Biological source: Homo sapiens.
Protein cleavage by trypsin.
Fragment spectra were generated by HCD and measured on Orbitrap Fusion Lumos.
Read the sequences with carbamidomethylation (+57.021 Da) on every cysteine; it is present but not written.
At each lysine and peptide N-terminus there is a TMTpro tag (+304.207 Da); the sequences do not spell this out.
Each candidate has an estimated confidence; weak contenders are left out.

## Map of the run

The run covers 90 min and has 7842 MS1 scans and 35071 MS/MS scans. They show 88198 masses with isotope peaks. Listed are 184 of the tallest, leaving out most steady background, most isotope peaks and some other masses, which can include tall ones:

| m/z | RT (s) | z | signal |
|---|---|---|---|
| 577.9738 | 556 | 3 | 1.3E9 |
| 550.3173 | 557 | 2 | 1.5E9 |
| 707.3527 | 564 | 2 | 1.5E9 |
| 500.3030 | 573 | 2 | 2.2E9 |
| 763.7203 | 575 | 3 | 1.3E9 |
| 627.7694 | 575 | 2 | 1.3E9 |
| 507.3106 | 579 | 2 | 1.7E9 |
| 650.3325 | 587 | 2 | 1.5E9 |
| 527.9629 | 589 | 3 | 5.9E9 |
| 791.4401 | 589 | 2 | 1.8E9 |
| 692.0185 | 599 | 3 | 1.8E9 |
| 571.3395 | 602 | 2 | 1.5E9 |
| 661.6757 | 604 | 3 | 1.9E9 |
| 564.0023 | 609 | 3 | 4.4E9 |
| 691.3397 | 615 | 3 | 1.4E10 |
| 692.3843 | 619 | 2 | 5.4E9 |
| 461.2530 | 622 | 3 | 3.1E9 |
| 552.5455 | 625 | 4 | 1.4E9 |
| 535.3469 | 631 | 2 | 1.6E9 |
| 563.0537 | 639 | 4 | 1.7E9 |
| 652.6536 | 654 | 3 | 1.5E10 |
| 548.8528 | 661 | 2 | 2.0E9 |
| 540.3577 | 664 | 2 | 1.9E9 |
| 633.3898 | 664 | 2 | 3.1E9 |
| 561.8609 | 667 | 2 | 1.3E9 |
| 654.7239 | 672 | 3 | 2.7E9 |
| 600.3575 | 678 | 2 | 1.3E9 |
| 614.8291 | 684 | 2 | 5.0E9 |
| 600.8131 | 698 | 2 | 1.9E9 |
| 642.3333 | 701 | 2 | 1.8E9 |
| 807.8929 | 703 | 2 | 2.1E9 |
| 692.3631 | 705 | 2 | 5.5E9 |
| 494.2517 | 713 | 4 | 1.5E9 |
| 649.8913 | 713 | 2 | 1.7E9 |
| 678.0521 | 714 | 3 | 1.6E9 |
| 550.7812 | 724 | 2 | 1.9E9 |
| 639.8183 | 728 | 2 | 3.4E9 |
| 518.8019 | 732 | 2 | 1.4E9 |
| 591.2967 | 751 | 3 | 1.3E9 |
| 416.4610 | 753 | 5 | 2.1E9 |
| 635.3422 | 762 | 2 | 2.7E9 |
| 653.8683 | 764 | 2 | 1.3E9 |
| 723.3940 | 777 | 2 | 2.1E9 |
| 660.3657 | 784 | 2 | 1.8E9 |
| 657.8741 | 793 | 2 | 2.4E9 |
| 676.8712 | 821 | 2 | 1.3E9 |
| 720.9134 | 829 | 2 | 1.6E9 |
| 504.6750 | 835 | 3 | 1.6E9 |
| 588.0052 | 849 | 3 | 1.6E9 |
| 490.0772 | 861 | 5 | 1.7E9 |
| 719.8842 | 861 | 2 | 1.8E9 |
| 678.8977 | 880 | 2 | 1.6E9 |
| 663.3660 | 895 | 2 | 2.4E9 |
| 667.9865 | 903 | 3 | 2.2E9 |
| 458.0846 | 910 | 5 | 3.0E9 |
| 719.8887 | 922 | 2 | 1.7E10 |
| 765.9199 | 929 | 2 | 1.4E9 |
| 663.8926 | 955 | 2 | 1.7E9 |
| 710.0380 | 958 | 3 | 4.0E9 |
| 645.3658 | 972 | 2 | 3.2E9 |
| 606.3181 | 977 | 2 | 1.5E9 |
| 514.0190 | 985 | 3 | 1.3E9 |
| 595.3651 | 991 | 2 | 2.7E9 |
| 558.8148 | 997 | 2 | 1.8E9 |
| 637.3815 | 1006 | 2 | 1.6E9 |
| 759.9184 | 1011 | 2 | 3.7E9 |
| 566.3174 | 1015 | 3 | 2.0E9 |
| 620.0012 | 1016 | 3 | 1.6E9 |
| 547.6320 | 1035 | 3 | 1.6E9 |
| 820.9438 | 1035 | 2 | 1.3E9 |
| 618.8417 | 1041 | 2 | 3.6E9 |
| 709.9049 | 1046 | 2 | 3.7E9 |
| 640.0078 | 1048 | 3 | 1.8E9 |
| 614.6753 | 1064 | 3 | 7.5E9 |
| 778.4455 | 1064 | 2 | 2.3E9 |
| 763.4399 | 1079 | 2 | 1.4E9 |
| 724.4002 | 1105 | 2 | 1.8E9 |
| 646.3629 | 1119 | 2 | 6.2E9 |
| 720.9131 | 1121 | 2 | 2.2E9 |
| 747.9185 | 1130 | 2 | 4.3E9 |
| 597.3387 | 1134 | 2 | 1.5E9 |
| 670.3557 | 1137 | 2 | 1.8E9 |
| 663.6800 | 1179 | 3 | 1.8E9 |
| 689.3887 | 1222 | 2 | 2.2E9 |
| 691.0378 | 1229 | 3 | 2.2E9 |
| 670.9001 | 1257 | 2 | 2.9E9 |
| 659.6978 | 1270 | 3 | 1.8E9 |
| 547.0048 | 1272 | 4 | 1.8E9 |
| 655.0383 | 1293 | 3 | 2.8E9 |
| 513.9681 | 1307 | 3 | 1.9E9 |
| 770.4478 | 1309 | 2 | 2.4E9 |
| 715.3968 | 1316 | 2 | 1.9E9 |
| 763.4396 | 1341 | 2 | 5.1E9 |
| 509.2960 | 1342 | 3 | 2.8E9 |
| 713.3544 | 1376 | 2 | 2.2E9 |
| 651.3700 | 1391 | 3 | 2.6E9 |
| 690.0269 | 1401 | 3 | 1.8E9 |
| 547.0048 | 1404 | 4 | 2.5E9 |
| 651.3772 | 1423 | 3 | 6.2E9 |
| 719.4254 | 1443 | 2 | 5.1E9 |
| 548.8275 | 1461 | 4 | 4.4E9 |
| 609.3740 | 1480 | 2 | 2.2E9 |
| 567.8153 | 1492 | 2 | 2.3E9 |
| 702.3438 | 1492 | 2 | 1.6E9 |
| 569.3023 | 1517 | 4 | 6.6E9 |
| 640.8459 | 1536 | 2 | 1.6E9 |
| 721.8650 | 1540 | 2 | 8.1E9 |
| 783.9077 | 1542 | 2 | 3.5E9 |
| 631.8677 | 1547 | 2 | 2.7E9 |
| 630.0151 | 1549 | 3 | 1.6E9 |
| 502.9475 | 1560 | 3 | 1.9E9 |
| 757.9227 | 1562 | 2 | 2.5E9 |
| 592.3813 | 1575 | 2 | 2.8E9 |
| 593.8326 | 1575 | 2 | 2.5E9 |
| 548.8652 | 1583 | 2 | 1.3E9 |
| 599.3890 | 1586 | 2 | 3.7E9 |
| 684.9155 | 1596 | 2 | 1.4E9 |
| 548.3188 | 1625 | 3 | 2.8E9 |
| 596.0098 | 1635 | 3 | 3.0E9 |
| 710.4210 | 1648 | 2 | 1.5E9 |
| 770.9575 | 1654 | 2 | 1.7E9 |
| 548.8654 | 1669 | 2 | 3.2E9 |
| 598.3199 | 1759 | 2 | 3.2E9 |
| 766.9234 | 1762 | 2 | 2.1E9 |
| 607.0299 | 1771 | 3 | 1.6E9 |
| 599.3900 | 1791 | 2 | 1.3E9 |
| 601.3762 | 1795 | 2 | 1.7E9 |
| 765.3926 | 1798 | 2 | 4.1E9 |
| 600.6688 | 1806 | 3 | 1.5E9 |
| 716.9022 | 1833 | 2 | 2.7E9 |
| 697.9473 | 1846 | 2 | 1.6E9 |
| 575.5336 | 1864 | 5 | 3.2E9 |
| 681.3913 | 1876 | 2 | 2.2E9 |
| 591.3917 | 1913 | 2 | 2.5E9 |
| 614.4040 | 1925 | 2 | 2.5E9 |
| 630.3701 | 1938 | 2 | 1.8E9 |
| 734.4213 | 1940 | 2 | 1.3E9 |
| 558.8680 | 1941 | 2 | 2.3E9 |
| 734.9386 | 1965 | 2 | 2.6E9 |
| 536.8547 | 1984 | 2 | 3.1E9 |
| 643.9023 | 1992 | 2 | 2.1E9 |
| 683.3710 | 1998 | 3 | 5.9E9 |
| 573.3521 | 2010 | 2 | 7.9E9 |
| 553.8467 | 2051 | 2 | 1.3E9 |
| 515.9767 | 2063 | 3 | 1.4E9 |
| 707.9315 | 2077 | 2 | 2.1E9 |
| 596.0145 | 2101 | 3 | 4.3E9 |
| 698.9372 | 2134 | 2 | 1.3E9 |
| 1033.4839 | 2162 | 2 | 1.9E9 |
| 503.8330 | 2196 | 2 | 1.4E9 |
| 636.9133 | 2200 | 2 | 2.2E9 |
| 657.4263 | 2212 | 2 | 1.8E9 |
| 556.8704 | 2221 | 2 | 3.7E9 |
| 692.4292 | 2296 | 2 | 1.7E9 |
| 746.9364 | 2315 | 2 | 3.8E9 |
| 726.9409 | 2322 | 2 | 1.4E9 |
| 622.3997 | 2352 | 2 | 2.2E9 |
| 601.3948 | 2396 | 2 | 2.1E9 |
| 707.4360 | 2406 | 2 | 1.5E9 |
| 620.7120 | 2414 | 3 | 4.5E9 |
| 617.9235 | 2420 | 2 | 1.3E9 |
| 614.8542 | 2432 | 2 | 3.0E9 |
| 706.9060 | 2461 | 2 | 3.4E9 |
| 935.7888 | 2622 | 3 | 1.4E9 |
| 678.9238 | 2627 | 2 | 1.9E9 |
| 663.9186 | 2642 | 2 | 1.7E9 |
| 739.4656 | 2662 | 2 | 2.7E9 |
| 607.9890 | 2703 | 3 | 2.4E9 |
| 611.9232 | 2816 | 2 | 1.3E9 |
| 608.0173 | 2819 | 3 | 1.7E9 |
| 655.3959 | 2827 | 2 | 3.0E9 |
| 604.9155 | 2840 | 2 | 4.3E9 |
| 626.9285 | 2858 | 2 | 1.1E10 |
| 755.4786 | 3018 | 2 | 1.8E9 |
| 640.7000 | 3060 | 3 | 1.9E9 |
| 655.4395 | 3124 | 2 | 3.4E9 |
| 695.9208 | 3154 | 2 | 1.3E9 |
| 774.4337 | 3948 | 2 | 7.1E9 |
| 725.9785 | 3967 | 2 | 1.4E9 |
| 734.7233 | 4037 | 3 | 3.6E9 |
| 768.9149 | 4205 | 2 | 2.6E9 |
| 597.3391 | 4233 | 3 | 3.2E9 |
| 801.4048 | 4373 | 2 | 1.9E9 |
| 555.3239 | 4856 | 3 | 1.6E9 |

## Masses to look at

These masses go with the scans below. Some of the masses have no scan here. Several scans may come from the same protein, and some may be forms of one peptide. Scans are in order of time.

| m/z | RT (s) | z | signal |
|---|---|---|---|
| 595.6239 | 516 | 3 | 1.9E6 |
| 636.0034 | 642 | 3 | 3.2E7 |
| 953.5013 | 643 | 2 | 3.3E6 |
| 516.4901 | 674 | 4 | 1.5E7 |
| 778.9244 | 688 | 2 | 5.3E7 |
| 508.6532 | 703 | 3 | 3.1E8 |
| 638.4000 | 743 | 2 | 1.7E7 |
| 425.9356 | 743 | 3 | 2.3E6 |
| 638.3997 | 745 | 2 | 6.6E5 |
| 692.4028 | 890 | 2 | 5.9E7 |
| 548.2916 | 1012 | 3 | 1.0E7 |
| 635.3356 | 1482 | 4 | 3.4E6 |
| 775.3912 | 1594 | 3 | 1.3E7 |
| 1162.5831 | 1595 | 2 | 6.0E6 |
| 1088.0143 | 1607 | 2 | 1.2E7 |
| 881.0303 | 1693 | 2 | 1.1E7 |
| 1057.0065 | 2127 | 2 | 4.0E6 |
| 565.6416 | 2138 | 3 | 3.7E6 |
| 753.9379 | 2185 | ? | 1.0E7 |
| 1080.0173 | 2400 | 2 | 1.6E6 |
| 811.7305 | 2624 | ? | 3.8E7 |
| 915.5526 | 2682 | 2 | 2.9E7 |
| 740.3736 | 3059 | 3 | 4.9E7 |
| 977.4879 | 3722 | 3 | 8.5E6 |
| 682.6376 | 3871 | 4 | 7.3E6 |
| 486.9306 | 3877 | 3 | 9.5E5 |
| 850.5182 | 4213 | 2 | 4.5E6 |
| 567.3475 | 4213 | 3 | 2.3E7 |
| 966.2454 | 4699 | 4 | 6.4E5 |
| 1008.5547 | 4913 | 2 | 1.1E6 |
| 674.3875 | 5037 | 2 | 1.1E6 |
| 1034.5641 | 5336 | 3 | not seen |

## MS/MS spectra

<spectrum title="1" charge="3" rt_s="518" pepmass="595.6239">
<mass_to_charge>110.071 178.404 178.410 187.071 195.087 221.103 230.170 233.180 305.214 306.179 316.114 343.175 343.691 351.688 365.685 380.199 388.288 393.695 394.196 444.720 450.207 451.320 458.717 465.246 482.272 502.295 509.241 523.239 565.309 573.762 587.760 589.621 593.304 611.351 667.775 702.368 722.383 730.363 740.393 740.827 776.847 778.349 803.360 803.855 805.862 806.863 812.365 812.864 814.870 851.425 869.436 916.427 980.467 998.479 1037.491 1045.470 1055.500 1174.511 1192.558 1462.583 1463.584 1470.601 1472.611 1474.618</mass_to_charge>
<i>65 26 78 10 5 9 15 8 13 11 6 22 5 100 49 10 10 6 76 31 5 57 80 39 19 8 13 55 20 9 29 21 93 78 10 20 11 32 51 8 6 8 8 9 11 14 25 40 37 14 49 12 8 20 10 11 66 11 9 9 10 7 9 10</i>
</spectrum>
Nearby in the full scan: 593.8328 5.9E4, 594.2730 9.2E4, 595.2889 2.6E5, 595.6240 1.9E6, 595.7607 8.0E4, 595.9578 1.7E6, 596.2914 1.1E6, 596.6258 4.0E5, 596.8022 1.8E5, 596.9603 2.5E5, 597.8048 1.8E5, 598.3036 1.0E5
Matched peaks: {"451.320": "y1", "611.351": "y2", "306.179": "y2^2", "740.393": "y3", "869.436": "y4", "998.479": "y5", "1055.500": "y6", "1192.558": "y7", "465.246": "b1", "593.304": "b2", "730.363": "b3", "365.685": "b3^2", "394.196": "b4^2", "916.427": "b5", "458.717": "b5^2", "1045.470": "b6", "523.239": "b6^2", "1174.511": "b7", "587.760": "b7^2", "667.775": "b8^2", "722.383": "y3-H2O", "851.425": "y4-H2O", "980.467": "y5-H2O", "1037.491": "y6-H2O", "450.207": "b5-NH3^2", "565.309": "a2", "702.368": "a3", "589.621": "p-H2O^3", "187.071": "internal GE", "195.087": "internal HG", "316.114": "internal GEE", "110.071": "imm. H", "305.214": "whole tag"}
Call: CQHGEEECK
Conf.: secure
Other candidates: none
Protein: Gamma-interferon-inducible lysosomal thiol reductase (IFI30, P13284)

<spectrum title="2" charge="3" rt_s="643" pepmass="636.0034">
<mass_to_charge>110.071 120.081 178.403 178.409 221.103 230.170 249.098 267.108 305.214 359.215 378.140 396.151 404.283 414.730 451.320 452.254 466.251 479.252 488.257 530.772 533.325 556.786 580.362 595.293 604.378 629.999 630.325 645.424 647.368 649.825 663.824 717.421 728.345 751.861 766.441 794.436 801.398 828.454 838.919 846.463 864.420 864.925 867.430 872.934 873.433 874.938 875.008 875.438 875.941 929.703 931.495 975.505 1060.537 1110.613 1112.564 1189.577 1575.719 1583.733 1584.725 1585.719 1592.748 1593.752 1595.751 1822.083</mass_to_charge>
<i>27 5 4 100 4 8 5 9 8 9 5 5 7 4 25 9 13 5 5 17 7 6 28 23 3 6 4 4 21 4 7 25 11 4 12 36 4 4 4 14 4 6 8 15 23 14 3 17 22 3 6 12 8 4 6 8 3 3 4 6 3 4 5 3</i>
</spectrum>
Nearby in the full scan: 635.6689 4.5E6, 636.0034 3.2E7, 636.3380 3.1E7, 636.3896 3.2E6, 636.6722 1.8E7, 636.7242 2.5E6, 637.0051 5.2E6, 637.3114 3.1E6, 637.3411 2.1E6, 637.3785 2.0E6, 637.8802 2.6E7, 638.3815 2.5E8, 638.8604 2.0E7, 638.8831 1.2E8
Matched peaks: {"451.320": "y1", "580.362": "y2", "717.421": "y3", "359.215": "y3^2", "846.463": "y4", "975.505": "y5", "488.257": "y5^2", "1112.564": "y6", "556.786": "y6^2", "630.325": "y7^2", "751.861": "y9^2", "404.283": "b1", "533.325": "b2", "647.368": "b3", "794.436": "b4", "931.495": "b5", "466.251": "b5^2", "1060.537": "b6", "530.772": "b6^2", "1189.577": "b7", "595.293": "b7^2", "663.824": "b8^2", "728.345": "b9^2", "828.454": "y4-H2O", "414.730": "y4-H2O^2", "479.252": "y5-H2O^2", "766.441": "a4", "629.999": "p-H2O^3", "249.098": "internal HE-H2O", "267.108": "internal HE", "378.140": "internal HEE-H2O", "396.151": "internal HEE", "110.071": "imm. H", "120.081": "imm. F", "305.214": "whole tag"}
Call: VENFHEEHEK
Conf.: secure
Other candidates: none
Protein: Wings apart-like protein homolog (WAPL, Q7Z5K2)

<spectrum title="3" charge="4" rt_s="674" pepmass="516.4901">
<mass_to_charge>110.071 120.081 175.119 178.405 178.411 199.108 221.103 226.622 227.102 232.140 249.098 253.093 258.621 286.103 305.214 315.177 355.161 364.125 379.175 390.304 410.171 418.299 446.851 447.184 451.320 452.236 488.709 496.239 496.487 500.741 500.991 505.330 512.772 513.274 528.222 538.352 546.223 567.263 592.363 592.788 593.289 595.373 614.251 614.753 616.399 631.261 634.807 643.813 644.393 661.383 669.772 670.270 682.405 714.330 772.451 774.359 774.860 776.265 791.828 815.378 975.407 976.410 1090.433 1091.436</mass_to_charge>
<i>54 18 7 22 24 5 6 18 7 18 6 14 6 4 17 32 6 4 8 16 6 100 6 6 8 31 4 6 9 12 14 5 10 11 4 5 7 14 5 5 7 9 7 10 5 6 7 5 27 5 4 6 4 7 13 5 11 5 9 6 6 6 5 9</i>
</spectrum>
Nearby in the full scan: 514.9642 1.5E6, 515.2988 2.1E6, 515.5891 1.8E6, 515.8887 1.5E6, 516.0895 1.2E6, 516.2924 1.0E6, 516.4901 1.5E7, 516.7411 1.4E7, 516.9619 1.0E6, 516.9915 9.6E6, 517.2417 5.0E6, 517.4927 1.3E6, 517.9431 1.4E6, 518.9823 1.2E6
Matched peaks: {"175.119": "y1", "232.140": "y2", "379.175": "y3", "258.621": "y4^2", "631.261": "y5", "418.299": "b1", "644.393": "b3", "772.451": "b4", "512.772": "b6^2", "592.788": "b7^2", "774.359": "b10^2", "315.177": "y3-CH4SO", "452.236": "y4-CH4SO", "226.622": "y4-CH4SO^2", "567.263": "y5-CH4SO", "714.330": "y6-CH4SO", "815.378": "y7-CH4SO", "975.407": "y8-CH4SO", "1090.433": "y9-CH4SO", "390.304": "a1", "616.399": "a3", "199.108": "internal PE-CO", "227.102": "internal PE", "253.093": "internal HD", "355.161": "internal PEQ", "110.071": "imm. H", "120.081": "imm. F", "305.214": "whole tag", "513.274": "b6^2 13C", "593.289": "b7^2 13C", "976.410": "y8-CH4SO 13C"}
Call: LPEQHDCTFDHM[+15.9949]GR
Conf.: secure
Other candidates: none
Protein: AN1-type zinc finger protein 3 (ZFAND3, Q9H8U3)

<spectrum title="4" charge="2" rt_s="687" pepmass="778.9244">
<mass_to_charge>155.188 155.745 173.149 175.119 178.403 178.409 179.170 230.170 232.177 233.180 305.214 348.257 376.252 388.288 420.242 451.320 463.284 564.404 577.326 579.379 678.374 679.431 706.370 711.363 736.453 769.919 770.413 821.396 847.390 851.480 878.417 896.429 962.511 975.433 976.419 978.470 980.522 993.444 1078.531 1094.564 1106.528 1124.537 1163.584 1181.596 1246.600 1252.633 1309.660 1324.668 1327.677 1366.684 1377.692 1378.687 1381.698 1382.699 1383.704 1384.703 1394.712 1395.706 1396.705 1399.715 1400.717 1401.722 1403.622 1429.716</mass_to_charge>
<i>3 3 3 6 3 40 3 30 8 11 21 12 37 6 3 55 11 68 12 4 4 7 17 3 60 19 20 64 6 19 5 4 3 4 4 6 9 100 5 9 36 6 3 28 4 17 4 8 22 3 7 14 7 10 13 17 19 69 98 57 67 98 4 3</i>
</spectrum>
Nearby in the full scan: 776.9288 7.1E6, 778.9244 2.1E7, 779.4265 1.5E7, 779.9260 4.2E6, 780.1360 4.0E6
Matched peaks: {"451.320": "y1", "564.404": "y2", "679.431": "y3", "736.453": "y4", "851.480": "y5", "980.522": "y6", "1094.564": "y7", "1181.596": "y8", "376.252": "b1", "463.284": "b2", "577.326": "b3", "706.370": "b4", "821.396": "b5", "878.417": "b6", "993.444": "b7", "1106.528": "b8", "962.511": "y6-H2O", "1163.584": "y8-H2O", "975.433": "b7-H2O", "976.419": "b7-NH3", "348.257": "a1", "678.374": "a4", "1078.531": "a8", "769.919": "p-H2O^2", "770.413": "p-NH3^2", "305.214": "whole tag"}
Call: ASNEDGDIK
Conf.: secure
Other candidates: none
Protein: SUMO-activating enzyme subunit 2 (UBA2, Q9UBT2)

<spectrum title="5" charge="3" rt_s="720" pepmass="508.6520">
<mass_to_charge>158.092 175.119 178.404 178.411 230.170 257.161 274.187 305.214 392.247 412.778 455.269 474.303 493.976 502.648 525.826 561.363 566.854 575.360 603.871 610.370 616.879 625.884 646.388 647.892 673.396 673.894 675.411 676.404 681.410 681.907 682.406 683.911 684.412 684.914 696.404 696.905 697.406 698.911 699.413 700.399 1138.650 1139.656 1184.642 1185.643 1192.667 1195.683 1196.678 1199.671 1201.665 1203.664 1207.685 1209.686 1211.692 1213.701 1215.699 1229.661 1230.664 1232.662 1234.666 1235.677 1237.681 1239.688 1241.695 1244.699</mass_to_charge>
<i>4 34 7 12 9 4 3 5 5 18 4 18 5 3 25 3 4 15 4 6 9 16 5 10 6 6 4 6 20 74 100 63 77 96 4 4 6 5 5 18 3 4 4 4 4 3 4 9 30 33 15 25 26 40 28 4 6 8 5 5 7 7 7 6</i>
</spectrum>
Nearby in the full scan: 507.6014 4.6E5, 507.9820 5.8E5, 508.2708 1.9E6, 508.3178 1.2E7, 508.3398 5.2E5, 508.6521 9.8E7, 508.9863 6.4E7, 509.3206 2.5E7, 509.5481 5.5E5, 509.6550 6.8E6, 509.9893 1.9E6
Matched peaks: {"175.119": "y1", "274.187": "y2", "474.303": "y4", "700.399": "y6", "566.854": "y7^2", "392.247": "b1", "412.778": "b2^2", "525.826": "b4^2", "575.360": "b5^2", "625.884": "b6^2", "158.092": "y1-NH3", "257.161": "y2-NH3", "616.879": "b6-H2O^2", "502.648": "p-H2O^3", "305.214": "whole tag"}
Call: SKPEVTVR
Conf.: secure
Other candidates: none
Protein: SUMO-activating enzyme subunit 2 (UBA2, Q9UBT2)

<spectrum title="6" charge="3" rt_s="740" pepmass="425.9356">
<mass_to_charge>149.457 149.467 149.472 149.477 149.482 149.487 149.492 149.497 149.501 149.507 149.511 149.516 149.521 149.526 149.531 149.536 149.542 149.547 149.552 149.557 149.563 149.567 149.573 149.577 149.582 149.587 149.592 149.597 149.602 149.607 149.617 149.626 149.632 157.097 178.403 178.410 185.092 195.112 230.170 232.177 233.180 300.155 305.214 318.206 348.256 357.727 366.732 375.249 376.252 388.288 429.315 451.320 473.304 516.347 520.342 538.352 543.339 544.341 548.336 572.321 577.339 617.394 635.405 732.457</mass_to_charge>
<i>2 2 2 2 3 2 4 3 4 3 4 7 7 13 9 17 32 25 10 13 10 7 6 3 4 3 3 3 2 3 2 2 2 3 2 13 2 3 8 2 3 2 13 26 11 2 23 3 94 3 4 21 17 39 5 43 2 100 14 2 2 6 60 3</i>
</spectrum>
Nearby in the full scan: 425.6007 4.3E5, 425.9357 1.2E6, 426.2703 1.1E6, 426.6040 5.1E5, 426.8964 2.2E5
Matched peaks: {"451.320": "y1", "538.352": "y2", "635.405": "y3", "318.206": "y3^2", "732.457": "y4", "366.732": "y4^2", "376.252": "b1", "473.304": "b2", "544.341": "b3", "520.342": "y2-H2O", "617.394": "y3-H2O", "357.727": "y4-H2O^2", "348.256": "a1", "516.347": "a3", "157.097": "internal PS-CO", "185.092": "internal PS", "195.112": "internal PP", "305.214": "whole tag"}
Call: APAPPSK
Conf.: secure
Other candidates: none
Protein: Wings apart-like protein homolog (WAPL, Q7Z5K2)

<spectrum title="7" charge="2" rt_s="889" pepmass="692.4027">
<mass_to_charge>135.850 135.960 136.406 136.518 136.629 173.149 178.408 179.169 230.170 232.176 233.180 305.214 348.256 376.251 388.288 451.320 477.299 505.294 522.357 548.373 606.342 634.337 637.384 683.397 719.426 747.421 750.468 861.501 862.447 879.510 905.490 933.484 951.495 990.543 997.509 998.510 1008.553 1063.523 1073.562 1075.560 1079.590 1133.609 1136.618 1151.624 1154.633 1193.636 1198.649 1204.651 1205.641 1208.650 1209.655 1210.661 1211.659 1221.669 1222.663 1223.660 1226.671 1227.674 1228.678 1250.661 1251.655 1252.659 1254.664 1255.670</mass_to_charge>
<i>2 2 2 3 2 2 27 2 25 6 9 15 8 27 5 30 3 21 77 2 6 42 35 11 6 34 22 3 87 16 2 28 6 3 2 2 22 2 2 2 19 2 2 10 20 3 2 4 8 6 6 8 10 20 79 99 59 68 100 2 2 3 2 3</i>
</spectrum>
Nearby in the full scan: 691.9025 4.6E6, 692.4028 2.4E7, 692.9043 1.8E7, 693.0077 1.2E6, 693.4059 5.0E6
Matched peaks: {"451.320": "y1", "522.357": "y2", "637.384": "y3", "750.468": "y4", "879.510": "y5", "1008.553": "y6", "376.251": "b1", "505.294": "b2", "634.337": "b3", "747.421": "b4", "862.447": "b5", "933.484": "b6", "861.501": "y5-H2O", "990.543": "y6-H2O", "348.256": "a1", "477.299": "a2", "606.342": "a3", "719.426": "a4", "905.490": "a6", "683.397": "p-H2O^2", "305.214": "whole tag"}
Call: AEEIDAK
Conf.: secure
Other candidates: none
Protein: V-type proton ATPase subunit E 1 (ATP6V1E1, P36543) (or a close relative)

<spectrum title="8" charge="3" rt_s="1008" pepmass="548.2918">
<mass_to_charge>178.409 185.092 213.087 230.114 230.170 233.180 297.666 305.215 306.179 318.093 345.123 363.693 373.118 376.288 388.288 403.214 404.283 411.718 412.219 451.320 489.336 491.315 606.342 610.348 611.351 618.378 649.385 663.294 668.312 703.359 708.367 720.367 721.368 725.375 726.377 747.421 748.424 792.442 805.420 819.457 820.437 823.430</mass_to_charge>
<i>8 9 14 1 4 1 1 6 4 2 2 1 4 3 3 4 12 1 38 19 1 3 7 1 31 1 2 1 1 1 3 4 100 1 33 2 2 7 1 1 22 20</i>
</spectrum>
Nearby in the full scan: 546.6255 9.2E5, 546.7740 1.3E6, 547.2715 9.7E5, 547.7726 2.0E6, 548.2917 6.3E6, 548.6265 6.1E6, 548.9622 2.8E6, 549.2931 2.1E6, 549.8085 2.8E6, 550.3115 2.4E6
Matched peaks: {"451.320": "y1", "611.351": "y2", "306.179": "y2^2", "726.377": "y3", "363.693": "y3^2", "823.430": "y4", "412.219": "y4^2", "404.283": "b1", "491.315": "b2", "606.342": "b3", "721.368": "b4", "820.437": "b5", "297.666": "y2-NH3^2", "708.367": "y3-H2O", "805.420": "y4-H2O", "403.214": "y4-H2O^2", "703.359": "b4-H2O", "376.288": "a1", "792.442": "a5", "185.092": "internal PD-CO", "213.087": "internal PD", "318.093": "internal SDD", "373.118": "internal PDC", "305.215": "whole tag"}
Call: VSDDVPDCK
Conf.: secure
Other candidates: none
Protein: Integrator complex subunit 9 (INTS9, Q9NV88)

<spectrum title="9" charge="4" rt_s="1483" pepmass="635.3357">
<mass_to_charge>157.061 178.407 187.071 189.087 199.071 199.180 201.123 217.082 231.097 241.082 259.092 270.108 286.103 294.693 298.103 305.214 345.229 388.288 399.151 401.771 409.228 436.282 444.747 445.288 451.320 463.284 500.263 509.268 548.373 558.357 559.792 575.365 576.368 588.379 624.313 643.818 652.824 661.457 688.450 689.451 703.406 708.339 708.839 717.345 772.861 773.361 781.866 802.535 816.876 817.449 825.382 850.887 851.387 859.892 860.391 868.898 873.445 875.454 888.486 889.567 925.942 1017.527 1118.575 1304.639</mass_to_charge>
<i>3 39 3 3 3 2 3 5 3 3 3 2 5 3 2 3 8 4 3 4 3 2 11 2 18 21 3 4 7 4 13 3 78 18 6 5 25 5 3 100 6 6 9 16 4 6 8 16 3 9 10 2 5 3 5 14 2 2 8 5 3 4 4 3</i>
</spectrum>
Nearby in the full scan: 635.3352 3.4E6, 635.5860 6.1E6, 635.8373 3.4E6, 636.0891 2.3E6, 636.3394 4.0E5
Matched peaks: {"451.320": "y1", "588.379": "y2", "294.693": "y2^2", "703.406": "y3", "817.449": "y4", "409.228": "y4^2", "888.486": "y5", "444.747": "y5^2", "1017.527": "y6", "509.268": "y6^2", "1118.575": "y7", "559.792": "y7^2", "624.313": "y8^2", "1304.639": "y9", "652.824": "y9^2", "717.345": "y10^2", "781.866": "y11^2", "825.382": "y12^2", "868.898": "y13^2", "463.284": "b2", "576.368": "b3", "689.451": "b4", "802.535": "b5", "889.567": "b6", "500.263": "y6-H2O^2", "643.818": "y9-H2O^2", "708.339": "y10-H2O^2", "772.861": "y11-H2O^2", "816.876": "y12-NH3^2", "859.892": "y13-H2O^2", "860.391": "y13-NH3^2", "558.357": "b3-H2O", "548.373": "a3", "661.457": "a4", "187.071": "internal EG", "189.087": "internal SE-CO", "199.071": "internal SE-H2O", "201.123": "internal IS", "217.082": "internal SE", "231.097": "internal ET", "241.082": "internal EE-H2O", "259.092": "internal EE", "305.214": "whole tag", "708.839": "y10-H2O^2 13C", "773.361": "y11-H2O^2 13C"}
Call: GTILISSEEGETEANN[+0.9840]HK
Conf.: probable
Other candidates: none
Protein: SUMO-activating enzyme subunit 2 (UBA2, Q9UBT2)

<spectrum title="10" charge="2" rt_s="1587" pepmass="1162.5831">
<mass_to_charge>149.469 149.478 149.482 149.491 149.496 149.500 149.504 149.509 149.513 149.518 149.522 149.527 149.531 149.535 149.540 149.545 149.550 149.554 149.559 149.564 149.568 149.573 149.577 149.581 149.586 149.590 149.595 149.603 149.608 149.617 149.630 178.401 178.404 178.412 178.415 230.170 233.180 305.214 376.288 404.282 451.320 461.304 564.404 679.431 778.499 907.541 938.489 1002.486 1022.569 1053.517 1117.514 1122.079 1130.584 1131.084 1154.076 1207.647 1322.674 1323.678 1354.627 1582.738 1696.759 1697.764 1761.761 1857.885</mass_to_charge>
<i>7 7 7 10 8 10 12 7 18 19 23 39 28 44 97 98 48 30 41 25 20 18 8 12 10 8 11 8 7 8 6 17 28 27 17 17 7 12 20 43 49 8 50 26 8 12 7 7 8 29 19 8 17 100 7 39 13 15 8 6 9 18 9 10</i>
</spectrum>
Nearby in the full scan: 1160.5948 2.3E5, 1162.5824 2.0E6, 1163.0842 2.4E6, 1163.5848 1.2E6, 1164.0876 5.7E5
Matched peaks: {"451.320": "y1", "564.404": "y2", "679.431": "y3", "778.499": "y4", "907.541": "y5", "1022.569": "y6", "1207.647": "y8", "1322.674": "y9", "404.282": "b1", "461.304": "b2", "1002.486": "b7", "1117.514": "b8", "938.489": "b7-CH4SO", "1053.517": "b8-CH4SO", "1696.759": "b14-CH4SO", "376.288": "a1", "1130.584": "p-CH4SO^2", "1154.076": "p-NH3^2", "305.214": "whole tag", "1323.678": "y9 13C"}
Call: VGM[+15.9949]GSSYN[+0.9840]GQDEVDIK
Conf.: secure
Other candidates: none
Protein: Alpha-ketoglutarate-dependent dioxygenase FTO (FTO, Q9C0B1)

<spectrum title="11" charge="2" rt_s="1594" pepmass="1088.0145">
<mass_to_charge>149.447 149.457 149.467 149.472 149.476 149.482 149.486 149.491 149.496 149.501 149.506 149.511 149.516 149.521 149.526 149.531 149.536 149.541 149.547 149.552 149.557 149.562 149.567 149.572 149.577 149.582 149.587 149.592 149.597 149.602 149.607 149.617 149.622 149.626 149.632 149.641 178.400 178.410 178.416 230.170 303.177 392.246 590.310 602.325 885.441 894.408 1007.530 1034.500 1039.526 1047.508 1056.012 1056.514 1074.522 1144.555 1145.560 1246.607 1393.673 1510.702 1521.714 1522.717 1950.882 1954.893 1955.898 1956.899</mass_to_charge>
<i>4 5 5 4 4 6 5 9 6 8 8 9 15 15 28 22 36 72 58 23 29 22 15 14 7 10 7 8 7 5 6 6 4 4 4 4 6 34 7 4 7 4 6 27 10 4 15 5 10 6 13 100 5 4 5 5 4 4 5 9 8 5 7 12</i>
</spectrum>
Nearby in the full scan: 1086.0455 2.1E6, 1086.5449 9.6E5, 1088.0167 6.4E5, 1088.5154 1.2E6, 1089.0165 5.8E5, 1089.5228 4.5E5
Matched peaks: {"303.177": "y3", "602.325": "y6", "885.441": "y9", "1144.555": "y12", "1521.714": "y15", "392.246": "b1", "590.310": "b3-CH4SO", "1056.012": "p-CH4SO^2", "1145.560": "y12 13C", "1522.717": "y15 13C"}
Call: SM[+15.9949]DEFTASTPADLGEAGR
Conf.: probable
Other candidates: none
Protein: Wings apart-like protein homolog (WAPL, Q7Z5K2)

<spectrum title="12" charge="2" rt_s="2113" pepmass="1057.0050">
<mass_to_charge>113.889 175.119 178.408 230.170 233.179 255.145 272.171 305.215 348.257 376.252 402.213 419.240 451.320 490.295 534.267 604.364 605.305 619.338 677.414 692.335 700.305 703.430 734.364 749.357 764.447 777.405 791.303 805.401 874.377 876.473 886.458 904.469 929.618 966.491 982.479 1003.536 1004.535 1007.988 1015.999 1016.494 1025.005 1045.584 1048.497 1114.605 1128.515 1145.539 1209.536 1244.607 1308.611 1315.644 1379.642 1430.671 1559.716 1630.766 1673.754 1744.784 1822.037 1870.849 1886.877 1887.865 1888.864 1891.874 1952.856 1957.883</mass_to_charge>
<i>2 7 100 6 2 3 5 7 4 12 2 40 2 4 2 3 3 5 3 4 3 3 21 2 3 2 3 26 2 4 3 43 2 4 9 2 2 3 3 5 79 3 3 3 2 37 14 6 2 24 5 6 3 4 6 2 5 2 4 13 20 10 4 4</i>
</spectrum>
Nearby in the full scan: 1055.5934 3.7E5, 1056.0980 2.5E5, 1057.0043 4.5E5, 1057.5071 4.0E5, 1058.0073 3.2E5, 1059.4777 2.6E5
Matched peaks: {"175.119": "y1", "272.171": "y2", "419.240": "y3", "534.267": "y4", "605.305": "y5", "692.335": "y6", "1209.536": "y10", "1308.611": "y11", "1379.642": "y12", "376.252": "b1", "490.295": "b2", "619.338": "b3", "734.364": "b4", "805.401": "b5", "904.469": "b6", "1114.605": "b8", "255.145": "y2-NH3", "402.213": "y3-NH3", "1145.539": "y10-CH4SO", "1244.607": "y11-CH4SO", "1315.644": "y12-CH4SO", "1430.671": "y13-CH4SO", "1559.716": "y14-CH4SO", "1673.754": "y15-CH4SO", "886.458": "b6-H2O", "1630.766": "b13-CH4SO", "348.257": "a1", "777.405": "a5", "876.473": "a6", "1025.005": "p-CH4SO^2", "1048.497": "p-NH3^2", "305.215": "whole tag"}
Call: ANEDAVPLCM[+15.9949]SADFPR
Conf.: secure
Other candidates: none
Protein: Alpha-ketoglutarate-dependent dioxygenase FTO (FTO, Q9C0B1)

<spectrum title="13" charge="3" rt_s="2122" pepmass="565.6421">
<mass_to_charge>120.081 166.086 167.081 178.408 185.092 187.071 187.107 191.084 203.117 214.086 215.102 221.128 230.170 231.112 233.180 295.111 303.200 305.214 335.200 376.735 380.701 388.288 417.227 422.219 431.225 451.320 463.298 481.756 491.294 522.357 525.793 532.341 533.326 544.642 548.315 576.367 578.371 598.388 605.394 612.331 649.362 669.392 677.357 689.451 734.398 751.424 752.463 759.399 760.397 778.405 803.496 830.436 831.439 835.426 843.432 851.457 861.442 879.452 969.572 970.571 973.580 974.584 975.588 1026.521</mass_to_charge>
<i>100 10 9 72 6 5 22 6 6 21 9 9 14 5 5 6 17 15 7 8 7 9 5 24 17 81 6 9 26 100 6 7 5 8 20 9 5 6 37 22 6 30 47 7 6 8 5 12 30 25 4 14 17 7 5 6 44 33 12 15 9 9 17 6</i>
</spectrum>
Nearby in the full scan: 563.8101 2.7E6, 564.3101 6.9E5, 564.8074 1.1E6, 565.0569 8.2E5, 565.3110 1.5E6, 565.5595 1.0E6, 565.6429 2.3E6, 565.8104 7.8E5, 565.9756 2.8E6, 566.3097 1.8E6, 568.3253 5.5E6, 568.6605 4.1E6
Matched peaks: {"451.320": "y1", "522.357": "y2", "669.392": "y3", "335.200": "y3^2", "491.294": "b1", "548.315": "b2", "677.357": "b3", "778.405": "b4", "879.452": "b5", "1026.521": "b6", "605.394": "y3-CH4SO", "303.200": "y3-CH4SO^2", "752.463": "y4-CH4SO", "760.397": "b4-H2O", "861.442": "b5-H2O", "463.298": "a1", "649.362": "a3", "851.457": "a5", "187.071": "internal GE", "295.111": "internal FM[+15.9949]", "120.081": "imm. F", "305.214": "whole tag"}
Call: WGETTFM[+15.9949]AK
Conf.: secure
Other candidates: none
Protein: Wings apart-like protein homolog (WAPL, Q7Z5K2)

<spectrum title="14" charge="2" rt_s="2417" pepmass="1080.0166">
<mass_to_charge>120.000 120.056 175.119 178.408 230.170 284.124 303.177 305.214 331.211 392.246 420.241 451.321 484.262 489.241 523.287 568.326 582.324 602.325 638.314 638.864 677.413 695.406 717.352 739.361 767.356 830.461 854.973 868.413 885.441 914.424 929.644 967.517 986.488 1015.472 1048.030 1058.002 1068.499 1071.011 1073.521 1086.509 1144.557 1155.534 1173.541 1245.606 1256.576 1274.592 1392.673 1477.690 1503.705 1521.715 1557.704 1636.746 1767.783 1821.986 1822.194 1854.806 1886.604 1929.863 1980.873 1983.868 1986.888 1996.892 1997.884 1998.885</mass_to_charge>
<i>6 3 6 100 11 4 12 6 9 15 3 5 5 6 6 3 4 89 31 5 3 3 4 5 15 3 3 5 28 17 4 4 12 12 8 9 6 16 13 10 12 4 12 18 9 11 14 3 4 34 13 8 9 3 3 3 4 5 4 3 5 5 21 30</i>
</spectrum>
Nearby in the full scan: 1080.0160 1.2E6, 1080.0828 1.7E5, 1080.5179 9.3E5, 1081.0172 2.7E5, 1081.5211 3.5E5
Against scan 11, this peptide measures about 16.00 Da lighter. Shared peaks include that scan's b1, y3, y6, y9, y12 and y15.
Matched peaks: {"175.119": "y1", "303.177": "y3", "489.241": "y5", "602.325": "y6", "717.352": "y7", "885.441": "y9", "986.488": "y10", "1073.521": "y11", "1144.557": "y12", "1245.606": "y13", "1392.673": "y14", "1521.715": "y15", "1636.746": "y16", "1767.783": "y17", "392.246": "b1", "523.287": "b2", "638.314": "b3", "767.356": "b4", "914.424": "b5", "1015.472": "b6", "1086.509": "b7", "1173.541": "b8", "1274.592": "b9", "1557.704": "b12", "868.413": "y9-NH3", "1503.705": "y15-H2O", "1068.499": "b7-H2O", "1155.534": "b8-H2O", "1256.576": "b9-H2O", "739.361": "a4", "1071.011": "p-H2O^2", "284.124": "internal PAD", "305.214": "whole tag"}
Call: SMDEFTASTPADLGEAGR
Conf.: secure
Other candidates: none
Protein: Wings apart-like protein homolog (WAPL, Q7Z5K2)

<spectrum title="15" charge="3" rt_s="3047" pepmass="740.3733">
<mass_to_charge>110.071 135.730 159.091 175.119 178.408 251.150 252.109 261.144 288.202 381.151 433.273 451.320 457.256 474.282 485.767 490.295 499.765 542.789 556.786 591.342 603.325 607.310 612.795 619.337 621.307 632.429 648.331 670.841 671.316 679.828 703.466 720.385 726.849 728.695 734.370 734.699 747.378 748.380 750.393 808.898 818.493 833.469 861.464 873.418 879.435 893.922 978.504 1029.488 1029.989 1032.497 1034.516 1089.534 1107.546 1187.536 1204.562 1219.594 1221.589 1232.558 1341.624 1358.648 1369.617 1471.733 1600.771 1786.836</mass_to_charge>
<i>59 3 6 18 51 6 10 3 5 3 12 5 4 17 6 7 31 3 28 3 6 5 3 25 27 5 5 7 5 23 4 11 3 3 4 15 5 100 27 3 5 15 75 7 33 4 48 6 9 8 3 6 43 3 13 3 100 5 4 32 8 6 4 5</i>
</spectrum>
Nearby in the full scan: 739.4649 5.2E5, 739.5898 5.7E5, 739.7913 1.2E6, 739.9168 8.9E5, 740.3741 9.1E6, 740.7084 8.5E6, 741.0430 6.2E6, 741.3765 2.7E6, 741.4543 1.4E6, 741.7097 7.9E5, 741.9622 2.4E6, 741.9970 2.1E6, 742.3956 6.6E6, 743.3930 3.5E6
Matched peaks: {"175.119": "y1", "288.202": "y2", "474.282": "y3", "603.325": "y4", "750.393": "y5", "879.435": "y6", "978.504": "y7", "1107.546": "y8", "1221.589": "y9", "1358.648": "y10", "679.828": "y10^2", "1471.733": "y11", "1600.771": "y12", "1786.836": "y14", "893.922": "y14^2", "433.273": "b1", "490.295": "b2", "619.337": "b3", "748.380": "b4", "861.464": "b5", "499.765": "b6^2", "556.786": "b7^2", "621.307": "b8^2", "670.841": "b9^2", "808.898": "b11^2", "873.418": "b12^2", "457.256": "y3-NH3", "1089.534": "y8-H2O", "1204.562": "y9-NH3", "1341.624": "y10-NH3", "671.316": "y10-NH3^2", "612.795": "b8-NH3^2", "726.849": "b10-NH3^2", "591.342": "a3", "720.385": "a4", "833.469": "a5", "734.370": "p-H2O^3", "734.699": "p-NH3^3", "251.150": "internal IH", "252.109": "internal HN", "381.151": "internal HNE", "110.071": "imm. H", "159.091": "imm. W"}
Call: QGEEIHNEVEFEWLR
Conf.: secure
Other candidates: none
Protein: Alpha-ketoglutarate-dependent dioxygenase FTO (FTO, Q9C0B1)

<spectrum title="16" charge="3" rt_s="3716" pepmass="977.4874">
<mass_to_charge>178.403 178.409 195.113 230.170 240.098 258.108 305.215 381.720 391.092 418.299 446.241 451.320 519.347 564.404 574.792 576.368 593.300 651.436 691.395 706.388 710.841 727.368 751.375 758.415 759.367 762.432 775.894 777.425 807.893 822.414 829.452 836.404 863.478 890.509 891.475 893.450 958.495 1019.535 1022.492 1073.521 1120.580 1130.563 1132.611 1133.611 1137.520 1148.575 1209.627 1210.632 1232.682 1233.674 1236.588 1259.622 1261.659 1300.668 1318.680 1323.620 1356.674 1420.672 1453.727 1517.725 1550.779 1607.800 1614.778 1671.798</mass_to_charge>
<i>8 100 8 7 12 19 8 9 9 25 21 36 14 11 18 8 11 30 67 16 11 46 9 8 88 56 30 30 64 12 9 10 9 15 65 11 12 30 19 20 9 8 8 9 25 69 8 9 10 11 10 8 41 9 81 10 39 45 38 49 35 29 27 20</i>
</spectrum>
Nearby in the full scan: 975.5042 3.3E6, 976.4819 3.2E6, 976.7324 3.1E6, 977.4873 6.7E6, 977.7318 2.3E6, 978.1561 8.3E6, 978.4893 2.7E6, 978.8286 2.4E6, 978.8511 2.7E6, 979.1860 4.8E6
Matched peaks: {"451.320": "y1", "564.404": "y2", "651.436": "y3", "1209.627": "y8", "822.414": "y19^3", "593.300": "b2", "706.388": "b3", "777.425": "b4", "890.509": "b5", "1132.611": "b7", "305.215": "whole tag", "1133.611": "b7 13C", "1210.632": "y8 13C"}
Call: CQLALQNVCDDVDNDDVSLK with an M+1 precursor
Conf.: outside chance
Other candidates: CQLALQ[+0.9840]NVCDDVDNDDVSLK - outside chance; CQLALQN[+0.9840]VCDDVDNDDVSLK - outside chance
Protein: Alpha-ketoglutarate-dependent dioxygenase FTO (FTO, Q9C0B1)

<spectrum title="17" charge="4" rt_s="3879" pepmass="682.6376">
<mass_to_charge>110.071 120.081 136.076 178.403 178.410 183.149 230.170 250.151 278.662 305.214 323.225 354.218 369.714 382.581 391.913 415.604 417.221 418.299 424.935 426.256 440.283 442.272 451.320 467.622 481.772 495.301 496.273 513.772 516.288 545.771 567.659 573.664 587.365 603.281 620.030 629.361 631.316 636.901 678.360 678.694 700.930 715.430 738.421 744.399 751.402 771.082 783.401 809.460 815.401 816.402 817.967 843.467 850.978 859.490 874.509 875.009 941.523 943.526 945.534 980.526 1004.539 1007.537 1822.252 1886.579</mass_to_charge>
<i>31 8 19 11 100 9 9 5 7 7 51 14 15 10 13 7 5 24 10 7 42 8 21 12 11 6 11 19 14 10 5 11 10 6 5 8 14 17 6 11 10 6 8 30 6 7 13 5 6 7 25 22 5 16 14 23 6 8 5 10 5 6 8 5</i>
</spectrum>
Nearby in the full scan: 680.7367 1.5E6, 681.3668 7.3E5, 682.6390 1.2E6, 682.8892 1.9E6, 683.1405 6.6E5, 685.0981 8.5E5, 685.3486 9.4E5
Matched peaks: no assignments
Call: no peptide assigned

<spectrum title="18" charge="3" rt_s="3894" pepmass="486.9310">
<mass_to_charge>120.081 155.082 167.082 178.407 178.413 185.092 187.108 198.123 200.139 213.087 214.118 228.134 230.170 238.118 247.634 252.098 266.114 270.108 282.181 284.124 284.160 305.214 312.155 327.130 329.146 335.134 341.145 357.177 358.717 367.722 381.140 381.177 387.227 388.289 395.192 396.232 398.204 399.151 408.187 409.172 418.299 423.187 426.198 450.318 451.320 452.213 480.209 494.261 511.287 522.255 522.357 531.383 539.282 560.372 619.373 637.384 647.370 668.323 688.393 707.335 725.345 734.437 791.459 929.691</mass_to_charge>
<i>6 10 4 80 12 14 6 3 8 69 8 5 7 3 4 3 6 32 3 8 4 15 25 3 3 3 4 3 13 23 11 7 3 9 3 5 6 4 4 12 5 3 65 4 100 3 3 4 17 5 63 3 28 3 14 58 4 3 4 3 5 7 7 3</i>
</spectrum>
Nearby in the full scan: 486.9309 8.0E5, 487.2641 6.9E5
Matched peaks: no assignments
Call: unassigned

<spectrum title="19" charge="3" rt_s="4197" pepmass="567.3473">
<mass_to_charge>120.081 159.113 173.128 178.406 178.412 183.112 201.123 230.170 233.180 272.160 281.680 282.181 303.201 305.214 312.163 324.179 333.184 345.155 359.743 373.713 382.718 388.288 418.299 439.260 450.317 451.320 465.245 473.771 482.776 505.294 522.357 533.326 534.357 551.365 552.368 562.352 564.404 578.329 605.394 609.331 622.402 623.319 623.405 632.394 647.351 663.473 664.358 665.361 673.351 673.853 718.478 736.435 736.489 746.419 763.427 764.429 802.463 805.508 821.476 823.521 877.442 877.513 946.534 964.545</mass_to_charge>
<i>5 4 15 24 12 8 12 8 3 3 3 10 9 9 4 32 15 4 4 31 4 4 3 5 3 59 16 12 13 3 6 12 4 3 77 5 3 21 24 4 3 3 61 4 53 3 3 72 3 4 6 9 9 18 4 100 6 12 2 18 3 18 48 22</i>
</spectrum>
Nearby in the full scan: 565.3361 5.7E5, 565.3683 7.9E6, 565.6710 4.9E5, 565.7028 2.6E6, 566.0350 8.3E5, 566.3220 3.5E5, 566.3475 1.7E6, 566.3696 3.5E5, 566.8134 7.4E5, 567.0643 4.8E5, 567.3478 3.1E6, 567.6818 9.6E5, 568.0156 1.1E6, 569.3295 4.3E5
Matched peaks: {"451.320": "y1", "552.368": "y2", "623.405": "y3", "736.489": "y4", "823.521": "y5", "465.245": "b1", "578.329": "b2", "665.361": "b3", "764.429": "b4", "877.513": "b5", "964.545": "b6", "534.357": "y2-H2O", "605.394": "y3-H2O", "303.201": "y3-H2O^2", "718.478": "y4-H2O", "359.743": "y4-H2O^2", "805.508": "y5-H2O", "647.351": "b3-H2O", "746.419": "b4-H2O", "946.534": "b6-H2O", "736.435": "a4", "173.128": "internal LS-CO", "183.112": "internal LS-H2O", "201.123": "internal LS", "272.160": "internal SLA", "305.214": "whole tag"}
Call: CLSVISLATK
Conf.: secure
Other candidates: none
Protein: Wings apart-like protein homolog (WAPL, Q7Z5K2)

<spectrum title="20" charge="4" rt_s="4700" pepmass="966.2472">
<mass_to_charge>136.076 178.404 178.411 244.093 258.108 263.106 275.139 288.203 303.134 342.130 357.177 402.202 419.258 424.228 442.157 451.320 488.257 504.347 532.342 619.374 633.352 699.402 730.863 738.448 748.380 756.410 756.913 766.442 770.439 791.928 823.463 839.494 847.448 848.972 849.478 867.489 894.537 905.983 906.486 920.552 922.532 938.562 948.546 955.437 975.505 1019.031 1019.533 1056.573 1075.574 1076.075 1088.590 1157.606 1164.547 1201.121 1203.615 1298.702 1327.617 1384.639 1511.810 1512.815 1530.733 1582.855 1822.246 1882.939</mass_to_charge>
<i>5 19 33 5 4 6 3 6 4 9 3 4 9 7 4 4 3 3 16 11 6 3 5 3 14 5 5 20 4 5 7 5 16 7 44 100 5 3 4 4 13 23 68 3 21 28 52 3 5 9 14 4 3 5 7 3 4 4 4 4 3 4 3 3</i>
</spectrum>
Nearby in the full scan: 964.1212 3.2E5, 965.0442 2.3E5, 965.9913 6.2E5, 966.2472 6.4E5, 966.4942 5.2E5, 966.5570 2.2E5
Matched peaks: {"451.320": "y1", "1056.573": "y6", "1298.702": "y8", "1511.810": "y11", "756.410": "y11^2", "1582.855": "y12", "791.928": "y12^2", "905.983": "y14^2", "1019.031": "y16^2", "1075.574": "y17^2", "419.258": "b1", "633.352": "b3", "748.380": "b4", "847.448": "b5", "975.505": "b6", "1088.590": "b7", "1203.615": "b8", "1530.733": "b11-NH3", "342.130": "internal PED", "357.177": "internal QID", "136.076": "imm. Y", "756.913": "y11^2 13C", "906.486": "y14^2 13C", "1019.533": "y16^2 13C", "1076.075": "y17^2 13C", "1512.815": "y11 13C"}
Call: NDVDVQIDQESYLPEDIAGGVEIYNGDRK with an M+2 precursor
Conf.: secure
Other candidates: none
Protein: V-type proton ATPase subunit E 1 (ATP6V1E1, P36543)

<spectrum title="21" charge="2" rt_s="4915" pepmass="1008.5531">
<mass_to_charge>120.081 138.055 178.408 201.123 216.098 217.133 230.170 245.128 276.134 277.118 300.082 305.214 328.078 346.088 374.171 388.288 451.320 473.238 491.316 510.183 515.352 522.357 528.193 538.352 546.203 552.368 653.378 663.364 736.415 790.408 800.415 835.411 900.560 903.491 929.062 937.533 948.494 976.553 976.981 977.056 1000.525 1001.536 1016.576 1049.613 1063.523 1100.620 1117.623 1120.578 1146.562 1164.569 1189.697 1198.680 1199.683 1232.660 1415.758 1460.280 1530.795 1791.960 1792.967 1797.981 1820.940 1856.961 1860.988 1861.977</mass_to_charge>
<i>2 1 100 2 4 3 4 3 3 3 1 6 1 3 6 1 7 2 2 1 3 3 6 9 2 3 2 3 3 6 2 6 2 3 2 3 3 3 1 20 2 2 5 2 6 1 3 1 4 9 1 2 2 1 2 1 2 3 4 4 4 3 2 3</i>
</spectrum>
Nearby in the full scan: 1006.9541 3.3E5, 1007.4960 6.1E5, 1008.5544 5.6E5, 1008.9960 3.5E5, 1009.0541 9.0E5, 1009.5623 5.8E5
Matched peaks: {"451.320": "y1", "538.352": "y2", "653.378": "y3", "800.415": "y4", "1000.525": "y6", "515.352": "b2", "790.408": "b4", "903.491": "b5", "1016.576": "b6", "1117.623": "b7", "736.415": "y4-CH4SO", "1049.613": "y7-CH4SO", "1198.680": "b8-H2O", "976.553": "p-CH4SO^2", "305.214": "whole tag", "1001.536": "y6 13C"}
Call: PLCDLLTVM[+15.9949]DSK
Conf.: probable
Other candidates: none
Protein: Importin subunit alpha-7 (KPNA6, O60684) (or a close relative)

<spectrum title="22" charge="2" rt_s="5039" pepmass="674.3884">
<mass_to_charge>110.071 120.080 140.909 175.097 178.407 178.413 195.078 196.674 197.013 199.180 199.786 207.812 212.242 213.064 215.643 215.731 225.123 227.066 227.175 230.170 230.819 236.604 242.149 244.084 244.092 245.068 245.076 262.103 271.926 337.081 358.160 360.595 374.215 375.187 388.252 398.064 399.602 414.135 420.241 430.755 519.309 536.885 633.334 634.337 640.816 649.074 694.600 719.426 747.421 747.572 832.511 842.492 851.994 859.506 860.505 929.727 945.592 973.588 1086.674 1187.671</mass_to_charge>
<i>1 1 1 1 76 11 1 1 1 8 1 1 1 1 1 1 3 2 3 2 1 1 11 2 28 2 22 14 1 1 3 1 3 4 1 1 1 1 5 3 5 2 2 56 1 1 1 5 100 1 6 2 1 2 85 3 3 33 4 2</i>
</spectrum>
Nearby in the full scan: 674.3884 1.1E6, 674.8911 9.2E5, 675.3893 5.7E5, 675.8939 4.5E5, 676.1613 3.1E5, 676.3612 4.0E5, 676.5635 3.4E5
Matched peaks: {"262.103": "y2", "375.187": "y3", "420.241": "b1", "519.309": "b2", "634.337": "b3", "747.421": "b4", "860.505": "b5", "973.588": "b6", "1086.674": "b7", "244.092": "y2-H2O", "245.076": "y2-NH3", "358.160": "y3-NH3", "842.492": "b5-H2O", "719.426": "a4", "832.511": "a5", "945.592": "a6", "199.180": "internal II-CO", "227.175": "internal II", "242.149": "internal LQ"}
Call: DVDIILLQD
Conf.: secure
Other candidates: none
Protein: Costars family protein ABRACL (ABRACL, Q9P1F3)

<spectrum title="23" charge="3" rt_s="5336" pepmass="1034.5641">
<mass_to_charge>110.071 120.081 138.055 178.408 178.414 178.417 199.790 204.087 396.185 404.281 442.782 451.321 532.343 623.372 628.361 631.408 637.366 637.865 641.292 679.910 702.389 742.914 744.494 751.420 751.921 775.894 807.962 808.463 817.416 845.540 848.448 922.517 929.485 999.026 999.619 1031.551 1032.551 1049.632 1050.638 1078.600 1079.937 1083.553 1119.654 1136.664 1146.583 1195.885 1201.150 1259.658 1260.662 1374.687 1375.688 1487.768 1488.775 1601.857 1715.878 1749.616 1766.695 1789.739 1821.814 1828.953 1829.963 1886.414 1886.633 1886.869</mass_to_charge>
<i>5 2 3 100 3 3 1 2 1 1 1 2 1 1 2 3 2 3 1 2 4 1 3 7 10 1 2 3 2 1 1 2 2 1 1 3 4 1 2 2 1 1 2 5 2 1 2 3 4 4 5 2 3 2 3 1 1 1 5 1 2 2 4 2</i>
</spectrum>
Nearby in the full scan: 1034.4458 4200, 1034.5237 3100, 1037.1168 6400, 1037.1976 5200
Matched peaks: {"702.389": "y6", "817.416": "y7", "1031.551": "y9", "1146.583": "y10", "1259.658": "y11", "1374.687": "y12", "1487.768": "y13", "1715.878": "y15", "1828.953": "y16", "532.343": "b2", "631.408": "b3", "744.494": "b4", "845.540": "b5", "1049.632": "b7", "1136.664": "b8", "637.366": "b9^2", "751.420": "b11^2", "807.962": "b12^2", "628.361": "b9-H2O^2", "742.914": "b11-NH3^2", "110.071": "imm. H", "120.081": "imm. F", "751.921": "b11^2 13C", "808.463": "b12^2 13C", "1032.551": "y9 13C", "1260.662": "y11 13C", "1375.688": "y12 13C", "1488.775": "y13 13C", "1829.963": "y16 13C"}
Call: NLVLTGFSHIDLIDLDTIDVSNLNR
Conf.: secure
Other candidates: none
Protein: SUMO-activating enzyme subunit 2 (UBA2, Q9UBT2)

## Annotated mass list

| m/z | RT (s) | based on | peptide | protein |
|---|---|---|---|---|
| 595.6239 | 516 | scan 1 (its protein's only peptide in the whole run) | CQHGEEECK | IFI30 (rests on one peptide) |
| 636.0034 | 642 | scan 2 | VENFHEEHEK | WAPL |
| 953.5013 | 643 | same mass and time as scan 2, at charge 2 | VENFHEEHEK | WAPL |
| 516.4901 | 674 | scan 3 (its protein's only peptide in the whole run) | LPEQHDCTFDHM[+15.9949]GR | ZFAND3 (rests on one peptide) |
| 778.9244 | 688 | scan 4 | ASNEDGDIK | UBA2 |
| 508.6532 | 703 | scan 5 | SKPEVTVR | UBA2 |
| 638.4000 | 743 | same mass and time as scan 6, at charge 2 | APAPPSK | WAPL |
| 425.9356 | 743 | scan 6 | APAPPSK | WAPL |
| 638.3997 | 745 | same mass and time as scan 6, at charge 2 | APAPPSK | WAPL |
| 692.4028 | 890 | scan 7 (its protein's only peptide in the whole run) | AEEIDAK | ATP6V1E1 (or a close relative) (rests on one peptide) |
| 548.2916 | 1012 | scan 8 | VSDDVPDCK | INTS9 |
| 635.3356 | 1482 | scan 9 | GTILISSEEGETEANN[+0.9840]HK | UBA2 |
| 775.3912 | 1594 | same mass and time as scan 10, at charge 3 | VGM[+15.9949]GSSYN[+0.9840]GQDEVDIK | FTO |
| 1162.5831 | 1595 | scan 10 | VGM[+15.9949]GSSYN[+0.9840]GQDEVDIK | FTO |
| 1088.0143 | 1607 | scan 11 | SM[+15.9949]DEFTASTPADLGEAGR | WAPL |
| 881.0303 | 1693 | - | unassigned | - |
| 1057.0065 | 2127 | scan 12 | ANEDAVPLCM[+15.9949]SADFPR | FTO |
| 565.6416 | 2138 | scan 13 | WGETTFM[+15.9949]AK | WAPL |
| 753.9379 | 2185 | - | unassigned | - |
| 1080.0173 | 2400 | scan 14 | SMDEFTASTPADLGEAGR | WAPL |
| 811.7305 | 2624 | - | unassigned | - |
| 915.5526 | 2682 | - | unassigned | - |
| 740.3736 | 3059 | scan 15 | QGEEIHNEVEFEWLR | FTO |
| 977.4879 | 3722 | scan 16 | CQLALQNVCDDVDNDDVSLK with an M+1 precursor (modification uncertain) | FTO |
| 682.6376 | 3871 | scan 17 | unassigned | - |
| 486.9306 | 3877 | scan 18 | unassigned | - |
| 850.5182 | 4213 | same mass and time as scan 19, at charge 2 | CLSVISLATK | WAPL |
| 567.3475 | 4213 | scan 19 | CLSVISLATK | WAPL |
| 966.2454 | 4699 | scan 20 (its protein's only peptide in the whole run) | NDVDVQIDQESYLPEDIAGGVEIYNGDRK with an M+2 precursor | ATP6V1E1 (rests on one peptide) |
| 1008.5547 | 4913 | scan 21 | PLCDLLTVM[+15.9949]DSK | KPNA6 (or a close relative) |
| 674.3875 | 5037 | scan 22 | DVDIILLQD | ABRACL |
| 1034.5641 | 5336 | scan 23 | NLVLTGFSHIDLIDLDTIDVSNLNR | UBA2 |

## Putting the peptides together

- Scans 2, 6, 11, 13, 14 and 19: 5 peptides of Wings apart-like protein homolog (WAPL, Q7Z5K2). These scans cover residues 35-43, 169-178, 380-397, 598-604 and 675-684 of its 1190 residues.
- Scans 4, 5, 9 and 23: 4 peptides of SUMO-activating enzyme subunit 2 (UBA2, Q9UBT2). These scans cover residues 35-59, 228-236, 446-453 and 487-504 of its 640 residues.
- Scans 7 and 20: 2 peptides of V-type proton ATPase subunit E 1 (ATP6V1E1, P36543). These scans cover residues 27-33 and 161-189 of its 226 residues. 1 of the peptides could also come from a close relative.
- Scans 10, 12, 15 and 16: 4 peptides of Alpha-ketoglutarate-dependent dioxygenase FTO (FTO, Q9C0B1). These scans cover residues 163-194, 338-357 and 366-380 of its 505 residues.